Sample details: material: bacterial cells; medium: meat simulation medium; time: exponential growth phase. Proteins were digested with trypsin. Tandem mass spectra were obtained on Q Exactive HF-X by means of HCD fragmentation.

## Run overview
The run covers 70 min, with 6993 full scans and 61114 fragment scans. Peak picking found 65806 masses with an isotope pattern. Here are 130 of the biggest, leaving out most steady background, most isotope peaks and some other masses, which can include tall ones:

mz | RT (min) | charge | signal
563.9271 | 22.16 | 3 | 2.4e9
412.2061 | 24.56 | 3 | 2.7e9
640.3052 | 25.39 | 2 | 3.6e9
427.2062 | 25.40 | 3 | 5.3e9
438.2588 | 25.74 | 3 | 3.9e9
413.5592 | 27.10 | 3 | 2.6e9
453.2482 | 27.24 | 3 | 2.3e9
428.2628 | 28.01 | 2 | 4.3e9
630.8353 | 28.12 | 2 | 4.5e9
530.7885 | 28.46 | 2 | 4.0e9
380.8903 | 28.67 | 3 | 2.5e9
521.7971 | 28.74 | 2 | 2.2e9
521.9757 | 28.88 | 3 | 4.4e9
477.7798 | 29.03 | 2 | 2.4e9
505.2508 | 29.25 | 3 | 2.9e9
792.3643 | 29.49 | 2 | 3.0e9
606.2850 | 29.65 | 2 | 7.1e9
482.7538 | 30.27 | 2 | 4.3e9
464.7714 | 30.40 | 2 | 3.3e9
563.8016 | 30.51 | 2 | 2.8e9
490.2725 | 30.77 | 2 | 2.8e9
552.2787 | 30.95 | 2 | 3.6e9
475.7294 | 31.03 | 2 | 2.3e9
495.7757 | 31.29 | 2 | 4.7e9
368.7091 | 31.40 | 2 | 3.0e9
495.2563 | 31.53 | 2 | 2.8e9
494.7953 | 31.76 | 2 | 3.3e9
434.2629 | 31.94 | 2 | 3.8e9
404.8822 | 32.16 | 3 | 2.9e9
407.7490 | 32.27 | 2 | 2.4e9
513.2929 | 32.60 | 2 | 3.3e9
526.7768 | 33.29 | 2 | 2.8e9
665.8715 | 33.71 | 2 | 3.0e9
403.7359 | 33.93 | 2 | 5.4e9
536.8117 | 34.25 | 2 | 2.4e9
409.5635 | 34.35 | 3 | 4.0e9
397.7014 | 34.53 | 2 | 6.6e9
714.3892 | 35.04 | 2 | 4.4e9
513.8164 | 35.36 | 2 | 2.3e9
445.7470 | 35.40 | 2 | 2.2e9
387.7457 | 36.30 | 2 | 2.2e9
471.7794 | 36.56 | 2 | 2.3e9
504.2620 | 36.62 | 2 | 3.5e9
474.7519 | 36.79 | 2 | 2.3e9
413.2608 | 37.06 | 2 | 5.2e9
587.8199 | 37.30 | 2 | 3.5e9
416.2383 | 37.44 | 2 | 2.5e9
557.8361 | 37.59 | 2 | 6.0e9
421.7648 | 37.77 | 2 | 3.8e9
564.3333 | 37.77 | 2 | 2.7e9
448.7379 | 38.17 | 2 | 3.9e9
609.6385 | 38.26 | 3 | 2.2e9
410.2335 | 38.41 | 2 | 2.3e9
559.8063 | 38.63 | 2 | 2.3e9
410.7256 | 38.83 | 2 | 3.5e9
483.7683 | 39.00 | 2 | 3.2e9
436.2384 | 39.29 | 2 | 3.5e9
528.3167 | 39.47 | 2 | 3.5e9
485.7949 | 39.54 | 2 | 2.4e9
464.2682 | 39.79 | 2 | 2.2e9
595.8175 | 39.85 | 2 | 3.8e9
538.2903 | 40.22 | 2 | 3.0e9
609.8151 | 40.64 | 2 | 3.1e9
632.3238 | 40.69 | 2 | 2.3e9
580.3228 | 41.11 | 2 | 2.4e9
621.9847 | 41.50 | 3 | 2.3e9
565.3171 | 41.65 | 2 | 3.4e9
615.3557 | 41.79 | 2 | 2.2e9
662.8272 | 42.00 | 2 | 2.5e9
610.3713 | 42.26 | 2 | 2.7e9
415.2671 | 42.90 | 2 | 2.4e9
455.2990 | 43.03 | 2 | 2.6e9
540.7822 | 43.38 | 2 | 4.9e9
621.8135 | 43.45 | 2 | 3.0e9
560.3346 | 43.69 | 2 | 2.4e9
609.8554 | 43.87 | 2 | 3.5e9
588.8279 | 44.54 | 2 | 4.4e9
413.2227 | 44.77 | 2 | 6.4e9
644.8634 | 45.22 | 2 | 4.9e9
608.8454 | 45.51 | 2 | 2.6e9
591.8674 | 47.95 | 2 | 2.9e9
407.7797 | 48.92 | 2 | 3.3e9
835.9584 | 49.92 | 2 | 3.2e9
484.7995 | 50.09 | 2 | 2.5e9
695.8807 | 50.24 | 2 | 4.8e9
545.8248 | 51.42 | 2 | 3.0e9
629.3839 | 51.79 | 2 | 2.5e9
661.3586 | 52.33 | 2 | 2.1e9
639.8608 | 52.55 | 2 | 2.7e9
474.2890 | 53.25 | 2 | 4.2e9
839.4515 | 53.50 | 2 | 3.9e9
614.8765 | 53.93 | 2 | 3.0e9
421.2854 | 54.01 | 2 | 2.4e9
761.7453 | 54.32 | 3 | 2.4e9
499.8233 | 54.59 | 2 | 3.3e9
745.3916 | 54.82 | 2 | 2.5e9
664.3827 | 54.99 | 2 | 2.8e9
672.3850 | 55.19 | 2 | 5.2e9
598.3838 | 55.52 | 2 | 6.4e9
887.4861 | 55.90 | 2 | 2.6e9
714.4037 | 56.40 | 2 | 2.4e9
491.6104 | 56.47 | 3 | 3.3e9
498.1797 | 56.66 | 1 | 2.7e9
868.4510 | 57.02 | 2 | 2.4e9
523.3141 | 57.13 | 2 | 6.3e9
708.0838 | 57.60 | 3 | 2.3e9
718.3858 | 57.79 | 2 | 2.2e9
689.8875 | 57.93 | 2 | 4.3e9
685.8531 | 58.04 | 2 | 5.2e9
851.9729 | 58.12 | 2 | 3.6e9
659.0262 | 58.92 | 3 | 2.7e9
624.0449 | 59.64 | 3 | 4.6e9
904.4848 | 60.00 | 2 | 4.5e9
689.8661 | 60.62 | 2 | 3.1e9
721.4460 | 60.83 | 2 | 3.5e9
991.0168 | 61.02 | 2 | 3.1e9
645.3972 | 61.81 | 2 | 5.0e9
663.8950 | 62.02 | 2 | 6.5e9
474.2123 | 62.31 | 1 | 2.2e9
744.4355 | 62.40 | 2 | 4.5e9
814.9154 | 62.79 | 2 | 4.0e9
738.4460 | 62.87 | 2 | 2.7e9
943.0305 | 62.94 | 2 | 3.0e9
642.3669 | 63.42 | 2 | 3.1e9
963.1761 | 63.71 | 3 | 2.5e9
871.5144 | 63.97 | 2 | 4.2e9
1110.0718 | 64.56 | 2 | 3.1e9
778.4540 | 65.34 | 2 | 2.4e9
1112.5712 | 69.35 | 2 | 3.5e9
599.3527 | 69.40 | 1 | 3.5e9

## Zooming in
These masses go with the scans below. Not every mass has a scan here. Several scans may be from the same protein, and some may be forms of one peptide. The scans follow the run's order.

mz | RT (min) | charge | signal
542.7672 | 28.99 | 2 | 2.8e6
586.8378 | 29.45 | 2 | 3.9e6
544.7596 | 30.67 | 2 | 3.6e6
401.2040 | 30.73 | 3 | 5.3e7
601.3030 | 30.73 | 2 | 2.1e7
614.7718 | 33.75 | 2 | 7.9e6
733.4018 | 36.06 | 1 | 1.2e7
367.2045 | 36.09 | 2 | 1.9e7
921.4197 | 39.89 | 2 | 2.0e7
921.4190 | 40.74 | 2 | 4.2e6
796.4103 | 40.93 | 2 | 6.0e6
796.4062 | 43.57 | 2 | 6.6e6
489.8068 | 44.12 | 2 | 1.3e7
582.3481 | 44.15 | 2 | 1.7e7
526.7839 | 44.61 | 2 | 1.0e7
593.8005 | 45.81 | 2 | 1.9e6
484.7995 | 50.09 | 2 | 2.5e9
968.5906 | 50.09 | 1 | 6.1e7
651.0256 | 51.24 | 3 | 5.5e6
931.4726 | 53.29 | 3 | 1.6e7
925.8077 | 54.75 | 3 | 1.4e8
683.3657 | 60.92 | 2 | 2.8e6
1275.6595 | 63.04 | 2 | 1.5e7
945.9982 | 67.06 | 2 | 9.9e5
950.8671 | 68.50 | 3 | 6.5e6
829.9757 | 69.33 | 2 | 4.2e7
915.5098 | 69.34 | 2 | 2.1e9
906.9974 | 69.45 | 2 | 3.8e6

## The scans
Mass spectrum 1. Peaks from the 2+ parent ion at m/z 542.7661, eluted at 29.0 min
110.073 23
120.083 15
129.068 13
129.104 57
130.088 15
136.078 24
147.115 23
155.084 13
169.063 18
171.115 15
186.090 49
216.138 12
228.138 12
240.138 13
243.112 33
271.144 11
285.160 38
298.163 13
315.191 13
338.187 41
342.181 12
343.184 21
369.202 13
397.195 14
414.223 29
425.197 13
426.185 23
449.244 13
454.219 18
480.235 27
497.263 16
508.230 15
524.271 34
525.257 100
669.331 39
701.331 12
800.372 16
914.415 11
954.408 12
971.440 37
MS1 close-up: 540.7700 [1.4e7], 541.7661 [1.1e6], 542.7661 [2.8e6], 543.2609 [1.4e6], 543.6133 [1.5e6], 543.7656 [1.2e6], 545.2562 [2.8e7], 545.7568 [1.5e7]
Interpretation: IGNMGYSSQK
Est. probability: 0.99
Source protein: Aminotransferase (CKN69_09970, A0A7Z8CXF3)
What each peak is: 129.104 y1-H2O, 130.088 y1-NH3, 136.078 imm Y, 147.115 y1, 171.115 b2, 285.160 b3, 449.244 y4, 669.331 y6, 800.372 y7, 914.415 y8, 954.408 y9-NH3, 971.440 y9

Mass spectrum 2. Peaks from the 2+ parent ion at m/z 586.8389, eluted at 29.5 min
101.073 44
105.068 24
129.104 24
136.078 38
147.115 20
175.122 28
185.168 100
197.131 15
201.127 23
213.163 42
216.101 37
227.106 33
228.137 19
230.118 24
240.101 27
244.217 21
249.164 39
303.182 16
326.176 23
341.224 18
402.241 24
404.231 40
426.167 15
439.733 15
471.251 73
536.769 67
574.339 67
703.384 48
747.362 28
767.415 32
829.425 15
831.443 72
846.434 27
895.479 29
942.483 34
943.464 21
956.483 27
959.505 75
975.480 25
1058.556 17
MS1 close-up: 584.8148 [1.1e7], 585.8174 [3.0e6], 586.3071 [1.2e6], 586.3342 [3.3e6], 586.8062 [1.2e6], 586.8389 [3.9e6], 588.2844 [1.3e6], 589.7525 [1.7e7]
Interpretation: IVQQEGLTQR as its M+1 isotope
Est. probability: 0.99
Source protein: Aminotransferase (CKN69_09970, A0A7Z8CXF3)
What each peak is: 101.073 imm Q, 175.122 y1, 185.168 a2, 213.163 b2, 228.137 int VQ, 230.118 int TQ, 303.182 y2, 341.224 b3, 404.231 y3, 471.251 y8-H2O++, 574.339 y5, 703.384 y6, 831.443 y7, 942.483 y8-NH3, 959.505 y8

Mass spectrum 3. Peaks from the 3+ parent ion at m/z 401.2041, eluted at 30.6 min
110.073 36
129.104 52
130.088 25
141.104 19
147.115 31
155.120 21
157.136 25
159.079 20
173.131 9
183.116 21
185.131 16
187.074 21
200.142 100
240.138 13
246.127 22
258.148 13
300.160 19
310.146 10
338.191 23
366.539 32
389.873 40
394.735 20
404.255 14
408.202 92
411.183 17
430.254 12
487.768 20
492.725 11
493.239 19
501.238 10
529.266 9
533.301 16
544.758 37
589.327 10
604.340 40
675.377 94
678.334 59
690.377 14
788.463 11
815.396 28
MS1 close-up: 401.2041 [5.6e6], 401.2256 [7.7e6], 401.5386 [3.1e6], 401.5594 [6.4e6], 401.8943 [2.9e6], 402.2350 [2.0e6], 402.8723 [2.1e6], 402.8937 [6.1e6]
Interpretation: ISWHGQSC(+57.02)VK
Est. probability: 0.99
Source protein: UPF0173 metal-dependent hydrolase CKN69_12345 (CKN69_12345, A0A5F0MD53)
What each peak is: 110.073 imm H, 129.104 y1-H2O, 130.088 y1-NH3, 147.115 y1, 173.131 a2, 183.116 b2-H2O, 408.202 y7++, 411.183 int SWH, 492.725 y8-NH3++, 501.238 y8++, 544.758 y9++, 678.334 y6, 815.396 y7
Probably mixed in: NIDAIAAEKEK/3 at m/z 401.23, with 404.255 y3, 533.301 y4, 604.340 y5, 675.377 y6, 788.463 y7

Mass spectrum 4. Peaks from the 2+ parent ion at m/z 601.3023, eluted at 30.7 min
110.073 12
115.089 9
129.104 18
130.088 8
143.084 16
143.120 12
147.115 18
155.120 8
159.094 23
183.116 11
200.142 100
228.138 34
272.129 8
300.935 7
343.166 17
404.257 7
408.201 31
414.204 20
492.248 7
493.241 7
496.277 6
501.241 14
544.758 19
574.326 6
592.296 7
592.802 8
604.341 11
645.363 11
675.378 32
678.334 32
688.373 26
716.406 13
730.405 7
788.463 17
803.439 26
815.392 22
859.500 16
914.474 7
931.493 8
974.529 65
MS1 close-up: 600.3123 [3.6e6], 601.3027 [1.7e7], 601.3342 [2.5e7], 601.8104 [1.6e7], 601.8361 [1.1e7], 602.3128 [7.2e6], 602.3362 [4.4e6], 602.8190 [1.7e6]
The same neutral mass as scan 3, at another charge and at about the same time. Shared peaks include that scan's y1, y6, y7, y7++, y8++ and y9++.
Interpretation: ISWHGQSC(+57.02)VK
Est. probability: 0.99
Source protein: UPF0173 metal-dependent hydrolase CKN69_12345 (CKN69_12345, A0A5F0MD53)
What each peak is: 110.073 imm H, 129.104 y1-H2O, 130.088 y1-NH3, 147.115 y1, 159.094 imm W, 183.116 b2-H2O, 408.201 y7++, 501.241 y8++, 544.758 y9++, 592.296 precursor-H2O++, 592.802 precursor-H2O++ iso1, 678.334 y6, 815.392 y7
Probably mixed in: NIDAIAAEKEK/2 at m/z 601.34, with 228.138 b2, 343.166 b3, 404.257 y3, 414.204 b4, 604.341 y5, 675.378 y6, 788.463 y7, 859.500 y8, 974.529 y9

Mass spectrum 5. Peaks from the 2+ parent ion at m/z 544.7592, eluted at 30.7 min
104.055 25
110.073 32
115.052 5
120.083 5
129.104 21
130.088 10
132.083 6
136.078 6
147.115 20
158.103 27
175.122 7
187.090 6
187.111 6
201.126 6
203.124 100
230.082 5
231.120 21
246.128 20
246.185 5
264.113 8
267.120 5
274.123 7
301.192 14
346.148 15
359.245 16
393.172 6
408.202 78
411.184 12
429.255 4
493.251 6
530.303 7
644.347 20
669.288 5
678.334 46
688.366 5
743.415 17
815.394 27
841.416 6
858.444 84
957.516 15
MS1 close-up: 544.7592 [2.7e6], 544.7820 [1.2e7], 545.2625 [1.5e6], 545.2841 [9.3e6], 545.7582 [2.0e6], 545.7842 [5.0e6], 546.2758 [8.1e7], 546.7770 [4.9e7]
Relative to scan 4, the neutral mass is about 113.09 Da lighter. Shared peaks include that scan's y1, y6, y7 and y7++.
Interpretation: SWHGQSC(+57.02)VK
Est. probability: 0.99
Source protein: UPF0173 metal-dependent hydrolase CKN69_12345 (CKN69_12345, A0A5F0MD53)
What each peak is: 110.073 imm H, 129.104 y1-H2O, 130.088 y1-NH3, 147.115 y1, 246.128 a2, 246.185 y2, 274.123 b2, 393.172 b3-H2O, 408.202 y7++, 411.184 b3, 493.251 y4, 678.334 y6, 815.394 y7

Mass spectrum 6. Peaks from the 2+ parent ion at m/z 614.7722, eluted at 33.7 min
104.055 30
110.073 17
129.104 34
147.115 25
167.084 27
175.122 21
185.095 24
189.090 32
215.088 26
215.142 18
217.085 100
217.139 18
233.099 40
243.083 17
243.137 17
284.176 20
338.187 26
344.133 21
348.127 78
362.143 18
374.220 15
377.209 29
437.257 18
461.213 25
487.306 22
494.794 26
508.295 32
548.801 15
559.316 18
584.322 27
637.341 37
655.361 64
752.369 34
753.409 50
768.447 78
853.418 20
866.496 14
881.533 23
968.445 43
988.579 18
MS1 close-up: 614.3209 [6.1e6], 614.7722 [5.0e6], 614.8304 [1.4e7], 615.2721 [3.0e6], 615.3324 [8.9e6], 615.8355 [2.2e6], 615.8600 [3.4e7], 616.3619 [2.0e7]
Interpretation: EMDTDEAVYR
Est. probability: 0.99
Source protein: Regulator (CKN69_11175, A0A2R8A1G9)
What each peak is: 104.055 imm M, 175.122 y1, 233.099 a2, 243.083 b2-H2O, 338.187 y2, 348.127 a3, 437.257 y3, 508.295 y4, 637.341 y5, 752.369 y6, 853.418 y7, 968.445 y8
Probably mixed in: SEMIIAATQHK/2 at m/z 614.83, with 147.115 y1, 217.085 b2, 284.176 y2, 461.213 b4, 584.322 y5, 655.361 y6, 768.447 y7, 881.533 y8

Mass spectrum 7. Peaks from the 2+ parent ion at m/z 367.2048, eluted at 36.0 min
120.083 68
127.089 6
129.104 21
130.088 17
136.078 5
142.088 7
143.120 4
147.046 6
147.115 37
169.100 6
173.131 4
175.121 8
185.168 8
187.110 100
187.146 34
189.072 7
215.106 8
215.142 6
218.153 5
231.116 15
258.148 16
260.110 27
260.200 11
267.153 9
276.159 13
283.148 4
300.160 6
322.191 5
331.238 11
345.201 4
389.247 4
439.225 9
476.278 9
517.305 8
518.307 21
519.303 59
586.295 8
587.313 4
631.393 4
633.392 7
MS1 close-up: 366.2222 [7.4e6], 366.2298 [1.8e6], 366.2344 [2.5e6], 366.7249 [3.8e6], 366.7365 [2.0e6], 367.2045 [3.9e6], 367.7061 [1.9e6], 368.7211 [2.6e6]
Interpretation: DVGMALK
Est. probability: 0.95
Source protein: UPF0173 metal-dependent hydrolase CKN69_12345 (CKN69_12345, A0A5F0MD53)
What each peak is: 129.104 y1-H2O, 130.088 y1-NH3, 147.115 y1, 187.110 a2, 215.106 b2, 260.110 int GMA, 260.200 y2, 331.238 y3, 519.303 y5

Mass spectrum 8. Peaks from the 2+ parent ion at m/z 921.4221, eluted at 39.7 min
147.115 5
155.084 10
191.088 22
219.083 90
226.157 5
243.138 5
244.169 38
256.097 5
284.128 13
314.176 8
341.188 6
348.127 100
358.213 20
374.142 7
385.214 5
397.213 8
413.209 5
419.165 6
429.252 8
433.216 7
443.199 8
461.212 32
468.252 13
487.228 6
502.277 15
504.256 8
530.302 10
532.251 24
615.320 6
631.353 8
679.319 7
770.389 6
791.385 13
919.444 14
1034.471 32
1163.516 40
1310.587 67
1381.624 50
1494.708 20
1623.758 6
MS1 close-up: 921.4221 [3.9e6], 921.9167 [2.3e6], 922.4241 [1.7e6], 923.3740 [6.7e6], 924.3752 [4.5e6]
Interpretation: M(+15.99)AELAFEDQC(+57.02)TTANPK
Est. probability: 0.99
Source protein: Aldehyde-alcohol dehydrogenase (CKN69_12380, A0A2R8A1J6)
What each peak is: 147.115 y1, 155.084 b2-CH4SO, 191.088 a2, 219.083 b2, 226.157 y2-H2O, 243.138 int EL, 244.169 y2, 284.128 b3-CH4SO, 314.176 int AEL, 341.188 y3-NH3, 348.127 b3, 358.213 y3, 385.214 int AELA, 397.213 b4-CH4SO, 429.252 y4, 433.216 a4, 443.199 b4-H2O, 461.212 b4, 468.252 b5-CH4SO, 504.256 a5, 530.302 y5, 532.251 b5, 615.320 b6-CH4SO, 631.353 y6, 679.319 b6, 791.385 y7, 919.444 y8, 1034.471 y9, 1163.516 y10, 1310.587 y11, 1381.624 y12, 1494.708 y13, 1623.758 y14

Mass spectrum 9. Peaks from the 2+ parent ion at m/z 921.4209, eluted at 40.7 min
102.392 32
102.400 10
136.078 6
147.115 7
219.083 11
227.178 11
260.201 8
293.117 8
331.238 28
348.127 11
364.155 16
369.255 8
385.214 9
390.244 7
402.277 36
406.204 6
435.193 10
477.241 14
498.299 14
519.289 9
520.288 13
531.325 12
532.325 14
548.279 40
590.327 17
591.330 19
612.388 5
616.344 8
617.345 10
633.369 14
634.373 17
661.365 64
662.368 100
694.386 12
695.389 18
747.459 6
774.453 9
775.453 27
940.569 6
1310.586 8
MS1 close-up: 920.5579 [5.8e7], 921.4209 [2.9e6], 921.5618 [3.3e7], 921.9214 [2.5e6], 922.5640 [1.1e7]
Same precursor as scan 8. Recurring here: scan 8's b2, b3, y1 and y11.
Interpretation: M(+15.99)AELAFEDQC(+57.02)TTANPK
Est. probability: 0.90
Source protein: Aldehyde-alcohol dehydrogenase (CKN69_12380, A0A2R8A1J6)
What each peak is: 147.115 y1, 219.083 b2, 348.127 b3, 1310.586 y11

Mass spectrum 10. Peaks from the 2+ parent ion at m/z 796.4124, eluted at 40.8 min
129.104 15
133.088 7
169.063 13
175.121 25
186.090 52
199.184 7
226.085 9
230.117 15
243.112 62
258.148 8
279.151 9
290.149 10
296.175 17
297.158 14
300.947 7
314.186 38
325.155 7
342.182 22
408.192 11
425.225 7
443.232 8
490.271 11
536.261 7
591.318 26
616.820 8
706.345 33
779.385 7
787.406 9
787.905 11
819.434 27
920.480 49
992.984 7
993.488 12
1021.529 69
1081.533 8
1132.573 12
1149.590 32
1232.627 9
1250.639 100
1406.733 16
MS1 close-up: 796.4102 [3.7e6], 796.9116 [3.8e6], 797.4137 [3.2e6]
Interpretation: GQGVTQTTLDTTVDR
Est. probability: 0.99
Source protein: Aldehyde-alcohol dehydrogenase (CKN69_12380, A0A2R8A1J6)
What each peak is: 169.063 b2-NH3, 175.121 y1, 186.090 b2, 226.085 b3-NH3, 230.117 int TQ, 243.112 b3, 258.148 int GVT, 290.149 y2, 314.186 a4, 325.155 b4-NH3, 342.182 b4, 425.225 b5-H2O, 443.232 b5, 490.271 y4, 591.318 y5, 616.820 y11-H2O++, 706.345 y6, 787.406 precursor-H2O++, 787.905 precursor-NH3++, 819.434 y7, 920.480 y8, 1021.529 y9, 1132.573 y10-NH3, 1149.590 y10, 1232.627 y11-H2O, 1250.639 y11, 1406.733 y13

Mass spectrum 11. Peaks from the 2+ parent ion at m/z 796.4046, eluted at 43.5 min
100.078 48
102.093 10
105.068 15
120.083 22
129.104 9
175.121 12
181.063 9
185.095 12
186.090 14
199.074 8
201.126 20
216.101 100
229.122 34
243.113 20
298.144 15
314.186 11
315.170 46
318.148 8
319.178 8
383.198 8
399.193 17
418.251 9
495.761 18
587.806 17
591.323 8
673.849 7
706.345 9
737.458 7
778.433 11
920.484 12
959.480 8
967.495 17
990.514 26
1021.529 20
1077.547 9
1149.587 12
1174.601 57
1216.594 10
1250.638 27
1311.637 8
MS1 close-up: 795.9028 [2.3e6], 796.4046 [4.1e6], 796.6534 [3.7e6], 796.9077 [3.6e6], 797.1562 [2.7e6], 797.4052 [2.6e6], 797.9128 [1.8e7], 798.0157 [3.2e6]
The same precursor as scan 10, but 3 min later. Shared peaks include scan 10's b3, y1, y5, y6, y8, y9, y10 and y11.
Interpretation: GQGVTQTTLDTTVDR
Est. probability: 0.90
Source protein: Aldehyde-alcohol dehydrogenase (CKN69_12380, A0A2R8A1J6)
What each peak is: 175.121 y1, 186.090 b2, 243.113 b3, 591.323 y5, 706.345 y6, 920.484 y8, 1021.529 y9, 1149.587 y10, 1250.638 y11

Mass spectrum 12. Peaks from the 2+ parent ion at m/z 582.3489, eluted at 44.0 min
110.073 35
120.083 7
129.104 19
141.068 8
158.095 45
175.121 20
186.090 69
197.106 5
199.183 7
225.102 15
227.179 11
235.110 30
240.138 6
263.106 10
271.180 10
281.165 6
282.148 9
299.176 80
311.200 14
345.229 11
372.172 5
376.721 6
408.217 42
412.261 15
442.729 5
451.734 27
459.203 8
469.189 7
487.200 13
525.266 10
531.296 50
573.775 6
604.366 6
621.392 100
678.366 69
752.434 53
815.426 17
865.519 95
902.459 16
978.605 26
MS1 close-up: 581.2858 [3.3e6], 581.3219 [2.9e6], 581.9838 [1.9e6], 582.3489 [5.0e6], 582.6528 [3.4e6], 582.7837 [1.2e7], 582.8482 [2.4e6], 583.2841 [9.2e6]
Interpretation: NAILMPHVIR
Est. probability: 0.99
Source protein: Aldehyde-alcohol dehydrogenase (CKN69_12380, A0A2R8A1J6)
What each peak is: 110.073 imm H, 158.095 a2, 175.121 y1, 186.090 b2, 199.183 int IL-CO, 227.179 int IL, 271.180 a3, 281.165 b3-H2O, 282.148 b3-NH3, 299.176 b3, 311.200 y5++, 376.721 y6++, 412.261 b4, 604.366 y5-NH3, 621.392 y5, 752.434 y6, 865.519 y7, 978.605 y8

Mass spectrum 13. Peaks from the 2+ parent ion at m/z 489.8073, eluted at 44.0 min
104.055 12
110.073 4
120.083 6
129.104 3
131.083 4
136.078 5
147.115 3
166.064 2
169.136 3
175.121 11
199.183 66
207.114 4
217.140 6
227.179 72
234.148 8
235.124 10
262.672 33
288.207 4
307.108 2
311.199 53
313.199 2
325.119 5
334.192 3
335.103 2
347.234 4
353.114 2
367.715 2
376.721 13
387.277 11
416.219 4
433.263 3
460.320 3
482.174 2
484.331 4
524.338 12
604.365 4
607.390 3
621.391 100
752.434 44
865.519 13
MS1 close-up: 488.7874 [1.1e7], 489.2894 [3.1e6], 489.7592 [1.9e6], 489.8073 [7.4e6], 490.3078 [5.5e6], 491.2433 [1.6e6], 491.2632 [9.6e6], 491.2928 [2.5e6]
Compared with scan 12, this peptide measures about 185.08 Da lighter. The two peak together, so the shorter may have broken off the longer in the ion source. Recurring here: that scan's y1, y5, y5++, y6, y6++ and y7. Shifted by that mass: that scan's b4 to 227.179 (b2 here).
Interpretation: ILMPHVIR
Est. probability: 0.99
Source protein: Aldehyde-alcohol dehydrogenase (CKN69_12380, A0A2R8A1J6)
What each peak is: 104.055 imm M, 110.073 imm H, 175.121 y1, 199.183 a2, 227.179 b2, 235.124 int PH, 262.672 y4++, 288.207 y2, 311.199 y5++, 334.192 int PHV, 376.721 y6++, 387.277 y3, 433.263 y7++, 524.338 y4, 604.365 y5-NH3, 621.391 y5, 752.434 y6, 865.519 y7

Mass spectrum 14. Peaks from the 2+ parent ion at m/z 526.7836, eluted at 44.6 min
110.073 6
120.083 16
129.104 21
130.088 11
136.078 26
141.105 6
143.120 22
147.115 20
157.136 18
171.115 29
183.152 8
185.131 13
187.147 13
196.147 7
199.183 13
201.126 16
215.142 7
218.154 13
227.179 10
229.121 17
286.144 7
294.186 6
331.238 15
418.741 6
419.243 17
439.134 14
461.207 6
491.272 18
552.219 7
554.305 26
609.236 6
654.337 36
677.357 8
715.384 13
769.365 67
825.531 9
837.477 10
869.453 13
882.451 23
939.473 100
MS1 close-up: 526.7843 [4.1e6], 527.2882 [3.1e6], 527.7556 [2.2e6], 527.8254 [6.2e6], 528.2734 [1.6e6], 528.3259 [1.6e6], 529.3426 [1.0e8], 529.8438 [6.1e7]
Interpretation: IGIDYC(+57.02)LAK
Est. probability: 0.99
Source protein: Regulator (CKN69_11175, A0A2R8A1G9)
What each peak is: 129.104 y1-H2O, 130.088 y1-NH3, 136.078 imm Y, 143.120 a2, 147.115 y1, 157.136 int LA-CO, 171.115 b2, 185.131 int LA, 201.126 y2-NH3, 218.154 y2, 229.121 int ID, 286.144 int GID, 331.238 y3, 439.134 int DYC(+57.02), 491.272 y4, 552.219 int IDYC(+57.02), 654.337 y5, 769.365 y6, 882.451 y7, 939.473 y8

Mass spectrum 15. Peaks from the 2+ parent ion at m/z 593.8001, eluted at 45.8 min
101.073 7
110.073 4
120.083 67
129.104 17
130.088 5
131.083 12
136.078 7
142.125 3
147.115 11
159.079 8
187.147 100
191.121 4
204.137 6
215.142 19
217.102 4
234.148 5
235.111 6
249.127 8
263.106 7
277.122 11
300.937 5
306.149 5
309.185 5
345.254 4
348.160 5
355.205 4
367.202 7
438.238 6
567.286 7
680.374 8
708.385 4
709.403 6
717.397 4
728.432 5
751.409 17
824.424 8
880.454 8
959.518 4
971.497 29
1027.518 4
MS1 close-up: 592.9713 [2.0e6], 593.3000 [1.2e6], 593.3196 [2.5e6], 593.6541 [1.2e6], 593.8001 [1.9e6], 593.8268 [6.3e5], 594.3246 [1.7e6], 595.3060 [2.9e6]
Interpretation: SAFEAIEAYGK as its M+1 isotope
Est. probability: 0.99
Source protein: Regulator (CKN69_11175, A0A2R8A1G9)
What each peak is: 120.083 imm F, 129.104 y1-H2O, 130.088 y1-NH3, 131.083 a2, 136.078 imm Y, 147.115 y1, 159.079 b2, 204.137 y2, 306.149 b3, 348.160 int AFE, 367.202 y3, 438.238 y4, 567.286 y5, 680.374 y6, 751.409 y7, 880.454 y8, 1027.518 y9

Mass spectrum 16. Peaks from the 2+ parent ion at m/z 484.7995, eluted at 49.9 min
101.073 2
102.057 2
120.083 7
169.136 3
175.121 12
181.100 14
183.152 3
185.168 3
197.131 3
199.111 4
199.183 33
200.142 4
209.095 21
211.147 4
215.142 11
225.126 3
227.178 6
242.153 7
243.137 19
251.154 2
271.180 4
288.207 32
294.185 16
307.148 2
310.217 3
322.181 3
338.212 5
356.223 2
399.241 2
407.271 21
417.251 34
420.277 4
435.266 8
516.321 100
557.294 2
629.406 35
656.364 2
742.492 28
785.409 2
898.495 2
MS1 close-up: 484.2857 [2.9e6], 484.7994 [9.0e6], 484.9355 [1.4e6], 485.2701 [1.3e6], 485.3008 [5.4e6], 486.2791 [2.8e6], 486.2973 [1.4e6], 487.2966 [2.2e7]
Interpretation: EPLIVELR
Est. probability: 0.99
Source protein: Aldehyde-alcohol dehydrogenase (CKN69_12380, A0A2R8A1J6)
What each peak is: 102.057 a1, 175.121 y1, 183.152 int PL-CO, 199.111 a2, 199.183 int LI-CO, 209.095 b2-H2O, 211.147 int PL, 215.142 int EL-CO, 225.126 int EL-H2O, 227.178 int LI, 243.137 int EL, 271.180 y2-NH3, 288.207 y2, 322.181 b3-H2O, 399.241 y3-H2O, 417.251 y3, 420.277 y7++, 435.266 b4-H2O, 516.321 y4, 629.406 y5, 742.492 y6

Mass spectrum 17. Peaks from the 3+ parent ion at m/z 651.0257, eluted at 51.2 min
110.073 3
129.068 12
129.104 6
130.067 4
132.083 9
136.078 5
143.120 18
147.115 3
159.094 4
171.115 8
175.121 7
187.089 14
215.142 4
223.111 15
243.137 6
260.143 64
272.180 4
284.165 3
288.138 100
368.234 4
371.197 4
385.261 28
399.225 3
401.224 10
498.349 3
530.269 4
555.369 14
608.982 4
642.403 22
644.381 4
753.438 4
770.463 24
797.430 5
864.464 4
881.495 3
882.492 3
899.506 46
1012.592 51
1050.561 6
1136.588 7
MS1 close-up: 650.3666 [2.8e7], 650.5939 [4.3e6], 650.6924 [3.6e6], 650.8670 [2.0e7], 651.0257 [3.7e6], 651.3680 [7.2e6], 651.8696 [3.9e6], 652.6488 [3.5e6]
Interpretation: AVSDTIKVPAGNPFFTTGK as its M+1 isotope
Est. probability: 0.30
Source protein: Regulator (CKN69_11175, A0A2R8A1G9), if the peptide is right
What each peak is: 143.120 a2, 147.115 y1, 171.115 b2, 399.225 b8-NH3++, 797.430 y7, 1136.588 y11

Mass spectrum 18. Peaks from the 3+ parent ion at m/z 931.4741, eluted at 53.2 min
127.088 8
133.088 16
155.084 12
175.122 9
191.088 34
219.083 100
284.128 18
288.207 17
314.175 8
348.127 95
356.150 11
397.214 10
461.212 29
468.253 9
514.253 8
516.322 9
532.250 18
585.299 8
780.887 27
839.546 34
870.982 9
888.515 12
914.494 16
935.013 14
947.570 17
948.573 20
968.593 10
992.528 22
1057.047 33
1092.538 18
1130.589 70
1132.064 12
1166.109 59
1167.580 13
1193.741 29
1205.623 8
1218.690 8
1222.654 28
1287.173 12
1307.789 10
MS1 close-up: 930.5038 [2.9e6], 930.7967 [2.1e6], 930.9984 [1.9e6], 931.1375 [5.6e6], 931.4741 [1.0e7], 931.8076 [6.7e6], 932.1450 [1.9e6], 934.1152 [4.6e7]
Interpretation: M(+15.99)AELAFEDQC(+57.02)TTANPKEPLIVELR as its M+1 isotope
Est. probability: 0.99
Source protein: Aldehyde-alcohol dehydrogenase (CKN69_12380, A0A2R8A1J6)
What each peak is: 155.084 b2-CH4SO, 175.122 y1, 191.088 a2, 219.083 b2, 284.128 b3-CH4SO, 288.207 y2, 314.175 int AEL, 348.127 b3, 397.214 b4-CH4SO, 461.212 b4, 468.253 b5-CH4SO, 516.322 y4, 532.250 b5, 839.546 y7, 870.982 y15++, 935.013 y16++, 968.593 y8, 992.528 y17++, 1057.047 y18++, 1130.589 y19++, 1166.109 y20++, 1193.741 y10, 1222.654 y21++, 1287.173 y22++, 1307.789 y11

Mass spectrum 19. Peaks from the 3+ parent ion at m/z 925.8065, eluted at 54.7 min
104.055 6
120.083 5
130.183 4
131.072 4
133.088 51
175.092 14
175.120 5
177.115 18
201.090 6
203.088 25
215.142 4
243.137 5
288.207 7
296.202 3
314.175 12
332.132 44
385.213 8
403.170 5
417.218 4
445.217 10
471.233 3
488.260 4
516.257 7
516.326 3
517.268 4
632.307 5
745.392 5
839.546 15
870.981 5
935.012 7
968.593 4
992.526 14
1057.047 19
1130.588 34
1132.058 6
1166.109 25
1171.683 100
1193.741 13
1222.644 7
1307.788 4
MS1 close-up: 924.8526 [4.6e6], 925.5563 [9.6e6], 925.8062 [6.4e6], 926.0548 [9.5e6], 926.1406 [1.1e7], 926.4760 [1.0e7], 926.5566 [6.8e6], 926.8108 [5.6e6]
Against scan 16, this peptide measures about 1806.81 Da heavier. Recurring here: that scan's y1, y2 and y4.
Interpretation: MAELAFEDQC(+57.02)TTANPKEPLIVELR
Est. probability: 0.99
Source protein: Aldehyde-alcohol dehydrogenase (CKN69_12380, A0A2R8A1J6)
What each peak is: 104.055 imm M, 120.083 imm F, 175.092 a2, 175.120 y1, 201.090 int AE, 203.088 b2, 215.142 int EL-CO, 243.137 int EL, 288.207 y2, 314.175 int AEL, 332.132 b3, 385.213 int AELA, 445.217 b4, 488.260 a5, 516.257 b5, 516.326 y4, 839.546 y7, 870.981 y15++, 935.012 y16++, 968.593 y8, 992.526 y17++, 1057.047 y18++, 1130.588 y19++, 1166.109 y20++, 1193.741 y10, 1222.644 y21++, 1307.788 y11

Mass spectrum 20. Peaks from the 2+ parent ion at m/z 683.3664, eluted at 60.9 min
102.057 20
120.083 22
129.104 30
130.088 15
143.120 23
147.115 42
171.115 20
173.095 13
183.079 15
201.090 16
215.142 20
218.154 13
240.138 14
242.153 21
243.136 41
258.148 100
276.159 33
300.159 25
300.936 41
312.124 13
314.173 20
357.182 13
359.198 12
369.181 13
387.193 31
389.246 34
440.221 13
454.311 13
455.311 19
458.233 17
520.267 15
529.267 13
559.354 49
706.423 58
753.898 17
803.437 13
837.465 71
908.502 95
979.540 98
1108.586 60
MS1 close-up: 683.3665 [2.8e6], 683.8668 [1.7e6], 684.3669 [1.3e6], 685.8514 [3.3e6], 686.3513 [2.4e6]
Interpretation: SGLEAAMFGLIEK
Est. probability: 0.99
Source protein: Aminotransferase (CKN69_09970, A0A7Z8CXF3)
What each peak is: 102.057 imm E, 120.083 imm F, 129.104 y1-H2O, 130.088 y1-NH3, 143.120 int GL-CO, 147.115 y1, 171.115 int GL, 173.095 int EA-CO, 183.079 int EA-H2O, 201.090 int EA, 215.142 int LE-CO, 240.138 b3-H2O, 243.136 int LE, 258.148 b3, 276.159 y2, 300.159 int GLE, 314.173 int LEA, 359.198 a4, 369.181 b4-H2O, 387.193 b4, 389.246 y3, 440.221 b5-H2O, 458.233 b5, 529.267 b6, 559.354 y5, 706.423 y6, 837.465 y7, 908.502 y8, 979.540 y9, 1108.586 y10

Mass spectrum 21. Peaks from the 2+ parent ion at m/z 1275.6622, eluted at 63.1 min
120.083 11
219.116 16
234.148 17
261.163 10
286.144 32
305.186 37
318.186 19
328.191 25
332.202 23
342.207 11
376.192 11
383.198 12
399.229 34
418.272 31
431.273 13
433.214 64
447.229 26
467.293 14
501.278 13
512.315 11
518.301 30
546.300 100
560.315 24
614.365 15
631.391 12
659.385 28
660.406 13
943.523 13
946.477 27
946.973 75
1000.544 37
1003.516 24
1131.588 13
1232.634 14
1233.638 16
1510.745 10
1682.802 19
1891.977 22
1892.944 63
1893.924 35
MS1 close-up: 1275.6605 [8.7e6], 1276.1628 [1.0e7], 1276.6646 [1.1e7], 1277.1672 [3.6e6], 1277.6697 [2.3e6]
Interpretation: IDVAFLPIGDNYTMGPEEAVIASK
Est. probability: 0.90
Source protein: UPF0173 metal-dependent hydrolase CKN69_12345 (CKN69_12345, A0A5F0MD53)
What each peak is: 120.083 imm F, 234.148 y2, 286.144 int DVA, 305.186 y3, 318.186 int VAF, 328.191 b3, 332.202 int AFL, 383.198 int PIGD, 399.229 b4, 418.272 y4, 431.273 int VAFL, 433.214 int DVAF, 518.301 a5, 546.300 b5, 631.391 a6, 659.385 b6, 943.523 y9, 946.477 y18++, 1000.544 y10, 1131.588 y11, 1232.634 y12, 1233.638 y12 iso1

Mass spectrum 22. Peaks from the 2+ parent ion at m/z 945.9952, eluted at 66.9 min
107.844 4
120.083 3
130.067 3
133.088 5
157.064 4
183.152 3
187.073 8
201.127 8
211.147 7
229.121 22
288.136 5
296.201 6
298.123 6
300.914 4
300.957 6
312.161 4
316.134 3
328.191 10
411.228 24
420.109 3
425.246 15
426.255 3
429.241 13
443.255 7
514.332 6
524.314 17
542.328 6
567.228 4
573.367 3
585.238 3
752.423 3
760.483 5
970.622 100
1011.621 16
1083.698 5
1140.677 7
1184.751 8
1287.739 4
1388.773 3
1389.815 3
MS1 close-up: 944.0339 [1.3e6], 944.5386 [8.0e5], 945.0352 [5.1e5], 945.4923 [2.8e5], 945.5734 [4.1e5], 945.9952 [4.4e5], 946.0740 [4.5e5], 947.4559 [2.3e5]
Interpretation: EWGETFEPIEVIEAIK as its M+1 isotope
Est. probability: 0.90
Source protein: Aminotransferase (CKN69_09970, A0A7Z8CXF3)
What each peak is: 120.083 imm F, 288.136 a2, 298.123 b2-H2O, 316.134 b2, 443.255 y4-NH3, 573.367 y5, 585.238 b5-H2O, 1011.621 y9, 1140.677 y10, 1287.739 y11, 1388.773 y12

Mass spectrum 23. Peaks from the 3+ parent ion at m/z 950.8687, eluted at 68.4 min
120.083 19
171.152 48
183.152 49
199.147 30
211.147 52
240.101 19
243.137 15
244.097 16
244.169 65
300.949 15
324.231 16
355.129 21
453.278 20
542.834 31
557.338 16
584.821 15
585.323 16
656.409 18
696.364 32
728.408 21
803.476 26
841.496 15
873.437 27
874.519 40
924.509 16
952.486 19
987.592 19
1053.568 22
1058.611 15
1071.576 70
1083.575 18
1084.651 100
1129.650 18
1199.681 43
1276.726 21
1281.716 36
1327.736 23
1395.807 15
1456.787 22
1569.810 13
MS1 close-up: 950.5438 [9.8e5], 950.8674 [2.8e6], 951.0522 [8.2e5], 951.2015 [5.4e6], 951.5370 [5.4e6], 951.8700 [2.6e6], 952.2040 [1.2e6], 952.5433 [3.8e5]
Interpretation: VVPIHYNTFPLIEQDPIAFVEALPK
Est. probability: 0.99
Source protein: UPF0173 metal-dependent hydrolase CKN69_12345 (CKN69_12345, A0A5F0MD53)
What each peak is: 120.083 imm F, 171.152 a2, 183.152 int PI-CO, 199.147 b2, 211.147 int PI, 243.137 int IE, 244.097 int QD, 244.169 y2, 324.231 int PLI, 453.278 int PLIE, 542.834 y10++, 557.338 y5, 584.821 b10++, 585.323 b10++ iso1, 656.409 y6, 696.364 int PLIEQD, 803.476 y7, 874.519 y8, 924.509 b8, 987.592 y9, 1053.568 b9-H2O, 1071.576 b9, 1084.651 y10, 1199.681 y11, 1281.716 b11, 1327.736 y12, 1456.787 y13

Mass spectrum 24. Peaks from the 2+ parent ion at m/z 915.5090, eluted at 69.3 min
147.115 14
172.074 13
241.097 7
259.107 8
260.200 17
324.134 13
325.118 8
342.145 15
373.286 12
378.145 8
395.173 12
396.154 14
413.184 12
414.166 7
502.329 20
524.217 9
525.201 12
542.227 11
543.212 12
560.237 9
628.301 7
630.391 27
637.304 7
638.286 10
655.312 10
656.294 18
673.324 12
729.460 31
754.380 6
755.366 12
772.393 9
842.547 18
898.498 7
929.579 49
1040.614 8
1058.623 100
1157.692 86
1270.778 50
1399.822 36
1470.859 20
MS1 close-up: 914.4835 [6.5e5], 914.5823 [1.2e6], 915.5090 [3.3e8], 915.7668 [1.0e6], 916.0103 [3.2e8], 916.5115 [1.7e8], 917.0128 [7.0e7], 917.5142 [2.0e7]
Interpretation: GNSTAELVESLVQEIIK
Est. probability: 0.99
Source protein: Aldehyde-alcohol dehydrogenase (CKN69_12380, A0A2R8A1J6)
What each peak is: 147.115 y1, 172.074 b2, 241.097 b3-H2O, 259.107 b3, 260.200 y2, 342.145 b4-H2O, 373.286 y3, 413.184 b5-H2O, 414.166 b5-NH3, 502.329 y4, 542.227 b6-H2O, 543.212 b6-NH3, 560.237 b6, 630.391 y5, 655.312 b7-H2O, 656.294 b7-NH3, 673.324 b7, 729.460 y6, 754.380 b8-H2O, 755.366 b8-NH3, 772.393 b8, 842.547 y7, 929.579 y8, 1040.614 y9-H2O, 1058.623 y9, 1157.692 y10, 1270.778 y11, 1399.822 y12, 1470.859 y13

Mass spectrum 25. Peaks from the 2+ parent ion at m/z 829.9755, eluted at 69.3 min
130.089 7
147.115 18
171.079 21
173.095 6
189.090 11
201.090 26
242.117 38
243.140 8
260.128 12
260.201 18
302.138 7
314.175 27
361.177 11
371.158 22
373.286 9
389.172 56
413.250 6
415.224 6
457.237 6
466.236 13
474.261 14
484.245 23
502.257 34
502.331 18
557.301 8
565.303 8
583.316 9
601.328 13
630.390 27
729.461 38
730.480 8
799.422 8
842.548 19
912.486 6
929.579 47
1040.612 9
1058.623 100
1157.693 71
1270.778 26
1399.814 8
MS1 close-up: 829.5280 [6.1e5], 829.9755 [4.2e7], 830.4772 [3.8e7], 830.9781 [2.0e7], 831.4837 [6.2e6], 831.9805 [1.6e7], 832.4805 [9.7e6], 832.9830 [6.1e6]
Relative to scan 24, this peptide measures about 171.07 Da lighter. The two peak together, so the shorter may have broken off the longer in the ion source. The peaks in common include that scan's y5, y6, y7, y8, y9, y10, y11 and y12. Shifted by that mass: scan 24's b6 to 389.172 (b4 here), b7 to 502.257 (b5 here), b8 to 601.328 (b6 here).
Interpretation: STAELVESLVQEIIK
Est. probability: 0.99
Source protein: Aldehyde-alcohol dehydrogenase (CKN69_12380, A0A2R8A1J6)
What each peak is: 130.089 y1-NH3, 147.115 y1, 171.079 b2-H2O, 173.095 int TA, 189.090 b2, 201.090 int AE, 242.117 b3-H2O, 260.128 b3, 260.201 y2, 302.138 int TAE, 314.175 int AEL, 361.177 a4, 371.158 b4-H2O, 373.286 y3, 389.172 b4, 415.224 int TAEL, 474.261 a5, 484.245 b5-H2O, 502.257 b5, 502.331 y4, 583.316 b6-H2O, 601.328 b6, 630.390 y5, 729.461 y6, 842.548 y7, 912.486 b9-H2O, 929.579 y8, 1040.612 y9-H2O, 1058.623 y9, 1157.693 y10, 1270.778 y11, 1399.814 y12

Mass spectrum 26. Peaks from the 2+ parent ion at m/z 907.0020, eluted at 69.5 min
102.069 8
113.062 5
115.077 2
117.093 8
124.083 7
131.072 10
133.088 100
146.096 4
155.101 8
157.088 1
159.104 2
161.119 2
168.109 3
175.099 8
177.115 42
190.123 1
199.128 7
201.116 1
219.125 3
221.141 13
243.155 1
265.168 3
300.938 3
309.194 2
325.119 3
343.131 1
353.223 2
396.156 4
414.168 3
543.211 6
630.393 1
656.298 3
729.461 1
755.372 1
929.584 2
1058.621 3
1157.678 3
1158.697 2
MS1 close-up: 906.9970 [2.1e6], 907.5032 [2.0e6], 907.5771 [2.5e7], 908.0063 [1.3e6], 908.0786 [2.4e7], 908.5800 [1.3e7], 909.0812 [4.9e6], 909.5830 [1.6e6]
Interpretation: GN(-17.03)STAELVESLVQEIIK
Est. probability: 0.35
Source protein: Aldehyde-alcohol dehydrogenase (CKN69_12380, A0A2R8A1J6), if the peptide is right
What each peak is: 325.119 b4-H2O, 343.131 b4, 396.156 b5-H2O, 414.168 b5, 543.211 b6, 630.393 y5, 656.298 b7, 729.461 y6, 755.372 b8, 929.584 y8, 1058.621 y9, 1157.678 y10

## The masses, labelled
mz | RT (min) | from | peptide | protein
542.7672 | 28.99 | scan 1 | IGNMGYSSQK | Aminotransferase (A0A7Z8CXF3)
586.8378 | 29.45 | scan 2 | IVQQEGLTQR as its M+1 isotope | Aminotransferase (A0A7Z8CXF3)
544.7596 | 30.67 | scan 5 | SWHGQSC(+57.02)VK | UPF0173 metal-dependent hydrolase CKN69_12345 (A0A5F0MD53)
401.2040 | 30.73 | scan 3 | ISWHGQSC(+57.02)VK | UPF0173 metal-dependent hydrolase CKN69_12345 (A0A5F0MD53)
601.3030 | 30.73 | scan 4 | ISWHGQSC(+57.02)VK | UPF0173 metal-dependent hydrolase CKN69_12345 (A0A5F0MD53)
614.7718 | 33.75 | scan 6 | EMDTDEAVYR | Regulator (A0A2R8A1G9)
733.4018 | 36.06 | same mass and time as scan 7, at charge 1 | DVGMALK | UPF0173 metal-dependent hydrolase CKN69_12345 (A0A5F0MD53)
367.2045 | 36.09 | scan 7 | DVGMALK | UPF0173 metal-dependent hydrolase CKN69_12345 (A0A5F0MD53)
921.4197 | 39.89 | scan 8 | M(+15.99)AELAFEDQC(+57.02)TTANPK | Aldehyde-alcohol dehydrogenase (A0A2R8A1J6)
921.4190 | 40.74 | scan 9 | M(+15.99)AELAFEDQC(+57.02)TTANPK | Aldehyde-alcohol dehydrogenase (A0A2R8A1J6)
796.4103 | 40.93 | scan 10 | GQGVTQTTLDTTVDR | Aldehyde-alcohol dehydrogenase (A0A2R8A1J6)
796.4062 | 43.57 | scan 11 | GQGVTQTTLDTTVDR | Aldehyde-alcohol dehydrogenase (A0A2R8A1J6)
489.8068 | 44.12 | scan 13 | ILMPHVIR | Aldehyde-alcohol dehydrogenase (A0A2R8A1J6)
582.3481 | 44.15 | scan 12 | NAILMPHVIR | Aldehyde-alcohol dehydrogenase (A0A2R8A1J6)
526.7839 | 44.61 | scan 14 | IGIDYC(+57.02)LAK | Regulator (A0A2R8A1G9)
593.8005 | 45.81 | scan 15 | SAFEAIEAYGK as its M+1 isotope | Regulator (A0A2R8A1G9)
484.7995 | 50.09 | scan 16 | EPLIVELR | Aldehyde-alcohol dehydrogenase (A0A2R8A1J6)
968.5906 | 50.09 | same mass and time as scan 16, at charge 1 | EPLIVELR | Aldehyde-alcohol dehydrogenase (A0A2R8A1J6)
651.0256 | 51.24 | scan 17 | AVSDTIKVPAGNPFFTTGK as its M+1 isotope (only a guess) | Regulator (A0A2R8A1G9), if the peptide is right
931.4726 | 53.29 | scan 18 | M(+15.99)AELAFEDQC(+57.02)TTANPKEPLIVELR as its M+1 isotope | Aldehyde-alcohol dehydrogenase (A0A2R8A1J6)
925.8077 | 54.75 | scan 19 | MAELAFEDQC(+57.02)TTANPKEPLIVELR | Aldehyde-alcohol dehydrogenase (A0A2R8A1J6)
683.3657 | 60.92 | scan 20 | SGLEAAMFGLIEK | Aminotransferase (A0A7Z8CXF3)
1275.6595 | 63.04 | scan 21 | IDVAFLPIGDNYTMGPEEAVIASK | UPF0173 metal-dependent hydrolase CKN69_12345 (A0A5F0MD53)
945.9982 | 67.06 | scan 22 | EWGETFEPIEVIEAIK as its M+1 isotope | Aminotransferase (A0A7Z8CXF3)
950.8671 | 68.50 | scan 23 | VVPIHYNTFPLIEQDPIAFVEALPK | UPF0173 metal-dependent hydrolase CKN69_12345 (A0A5F0MD53)
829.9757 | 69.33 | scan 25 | STAELVESLVQEIIK | Aldehyde-alcohol dehydrogenase (A0A2R8A1J6)
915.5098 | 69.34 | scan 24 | GNSTAELVESLVQEIIK | Aldehyde-alcohol dehydrogenase (A0A2R8A1J6)
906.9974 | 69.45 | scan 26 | GN(-17.03)STAELVESLVQEIIK (only a guess) | Aldehyde-alcohol dehydrogenase (A0A2R8A1J6), if the peptide is right

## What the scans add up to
- Scans 1, 2, 20 and 22: 4 peptides of Aminotransferase (CKN69_09970, A0A7Z8CXF3). These scans cover residues 71-83, 116-131, 275-284 and 357-366 of its 403 residues.
- Scans 3, 4, 5, 7, 21 and 23: 5 peptides of UPF0173 metal-dependent hydrolase CKN69_12345 (CKN69_12345, A0A5F0MD53). These scans cover residues 3-12, 158-181 and 188-219 of its 226 residues.
- Scans 6, 14 and 15: 3 peptides of Regulator (CKN69_11175, A0A2R8A1G9). These scans cover residues 26-34, 55-65 and 83-92 of its 144 residues. Scan 17 may belong here too.
- Scans 8, 9, 10, 11, 12, 13, 16, 18, 19, 24 and 25: 8 peptides of Aldehyde-alcohol dehydrogenase (CKN69_12380, A0A2R8A1J6). These scans cover residues 746-755, 790-806 and 819-857 of its 867 residues. Scan 26 may belong here too.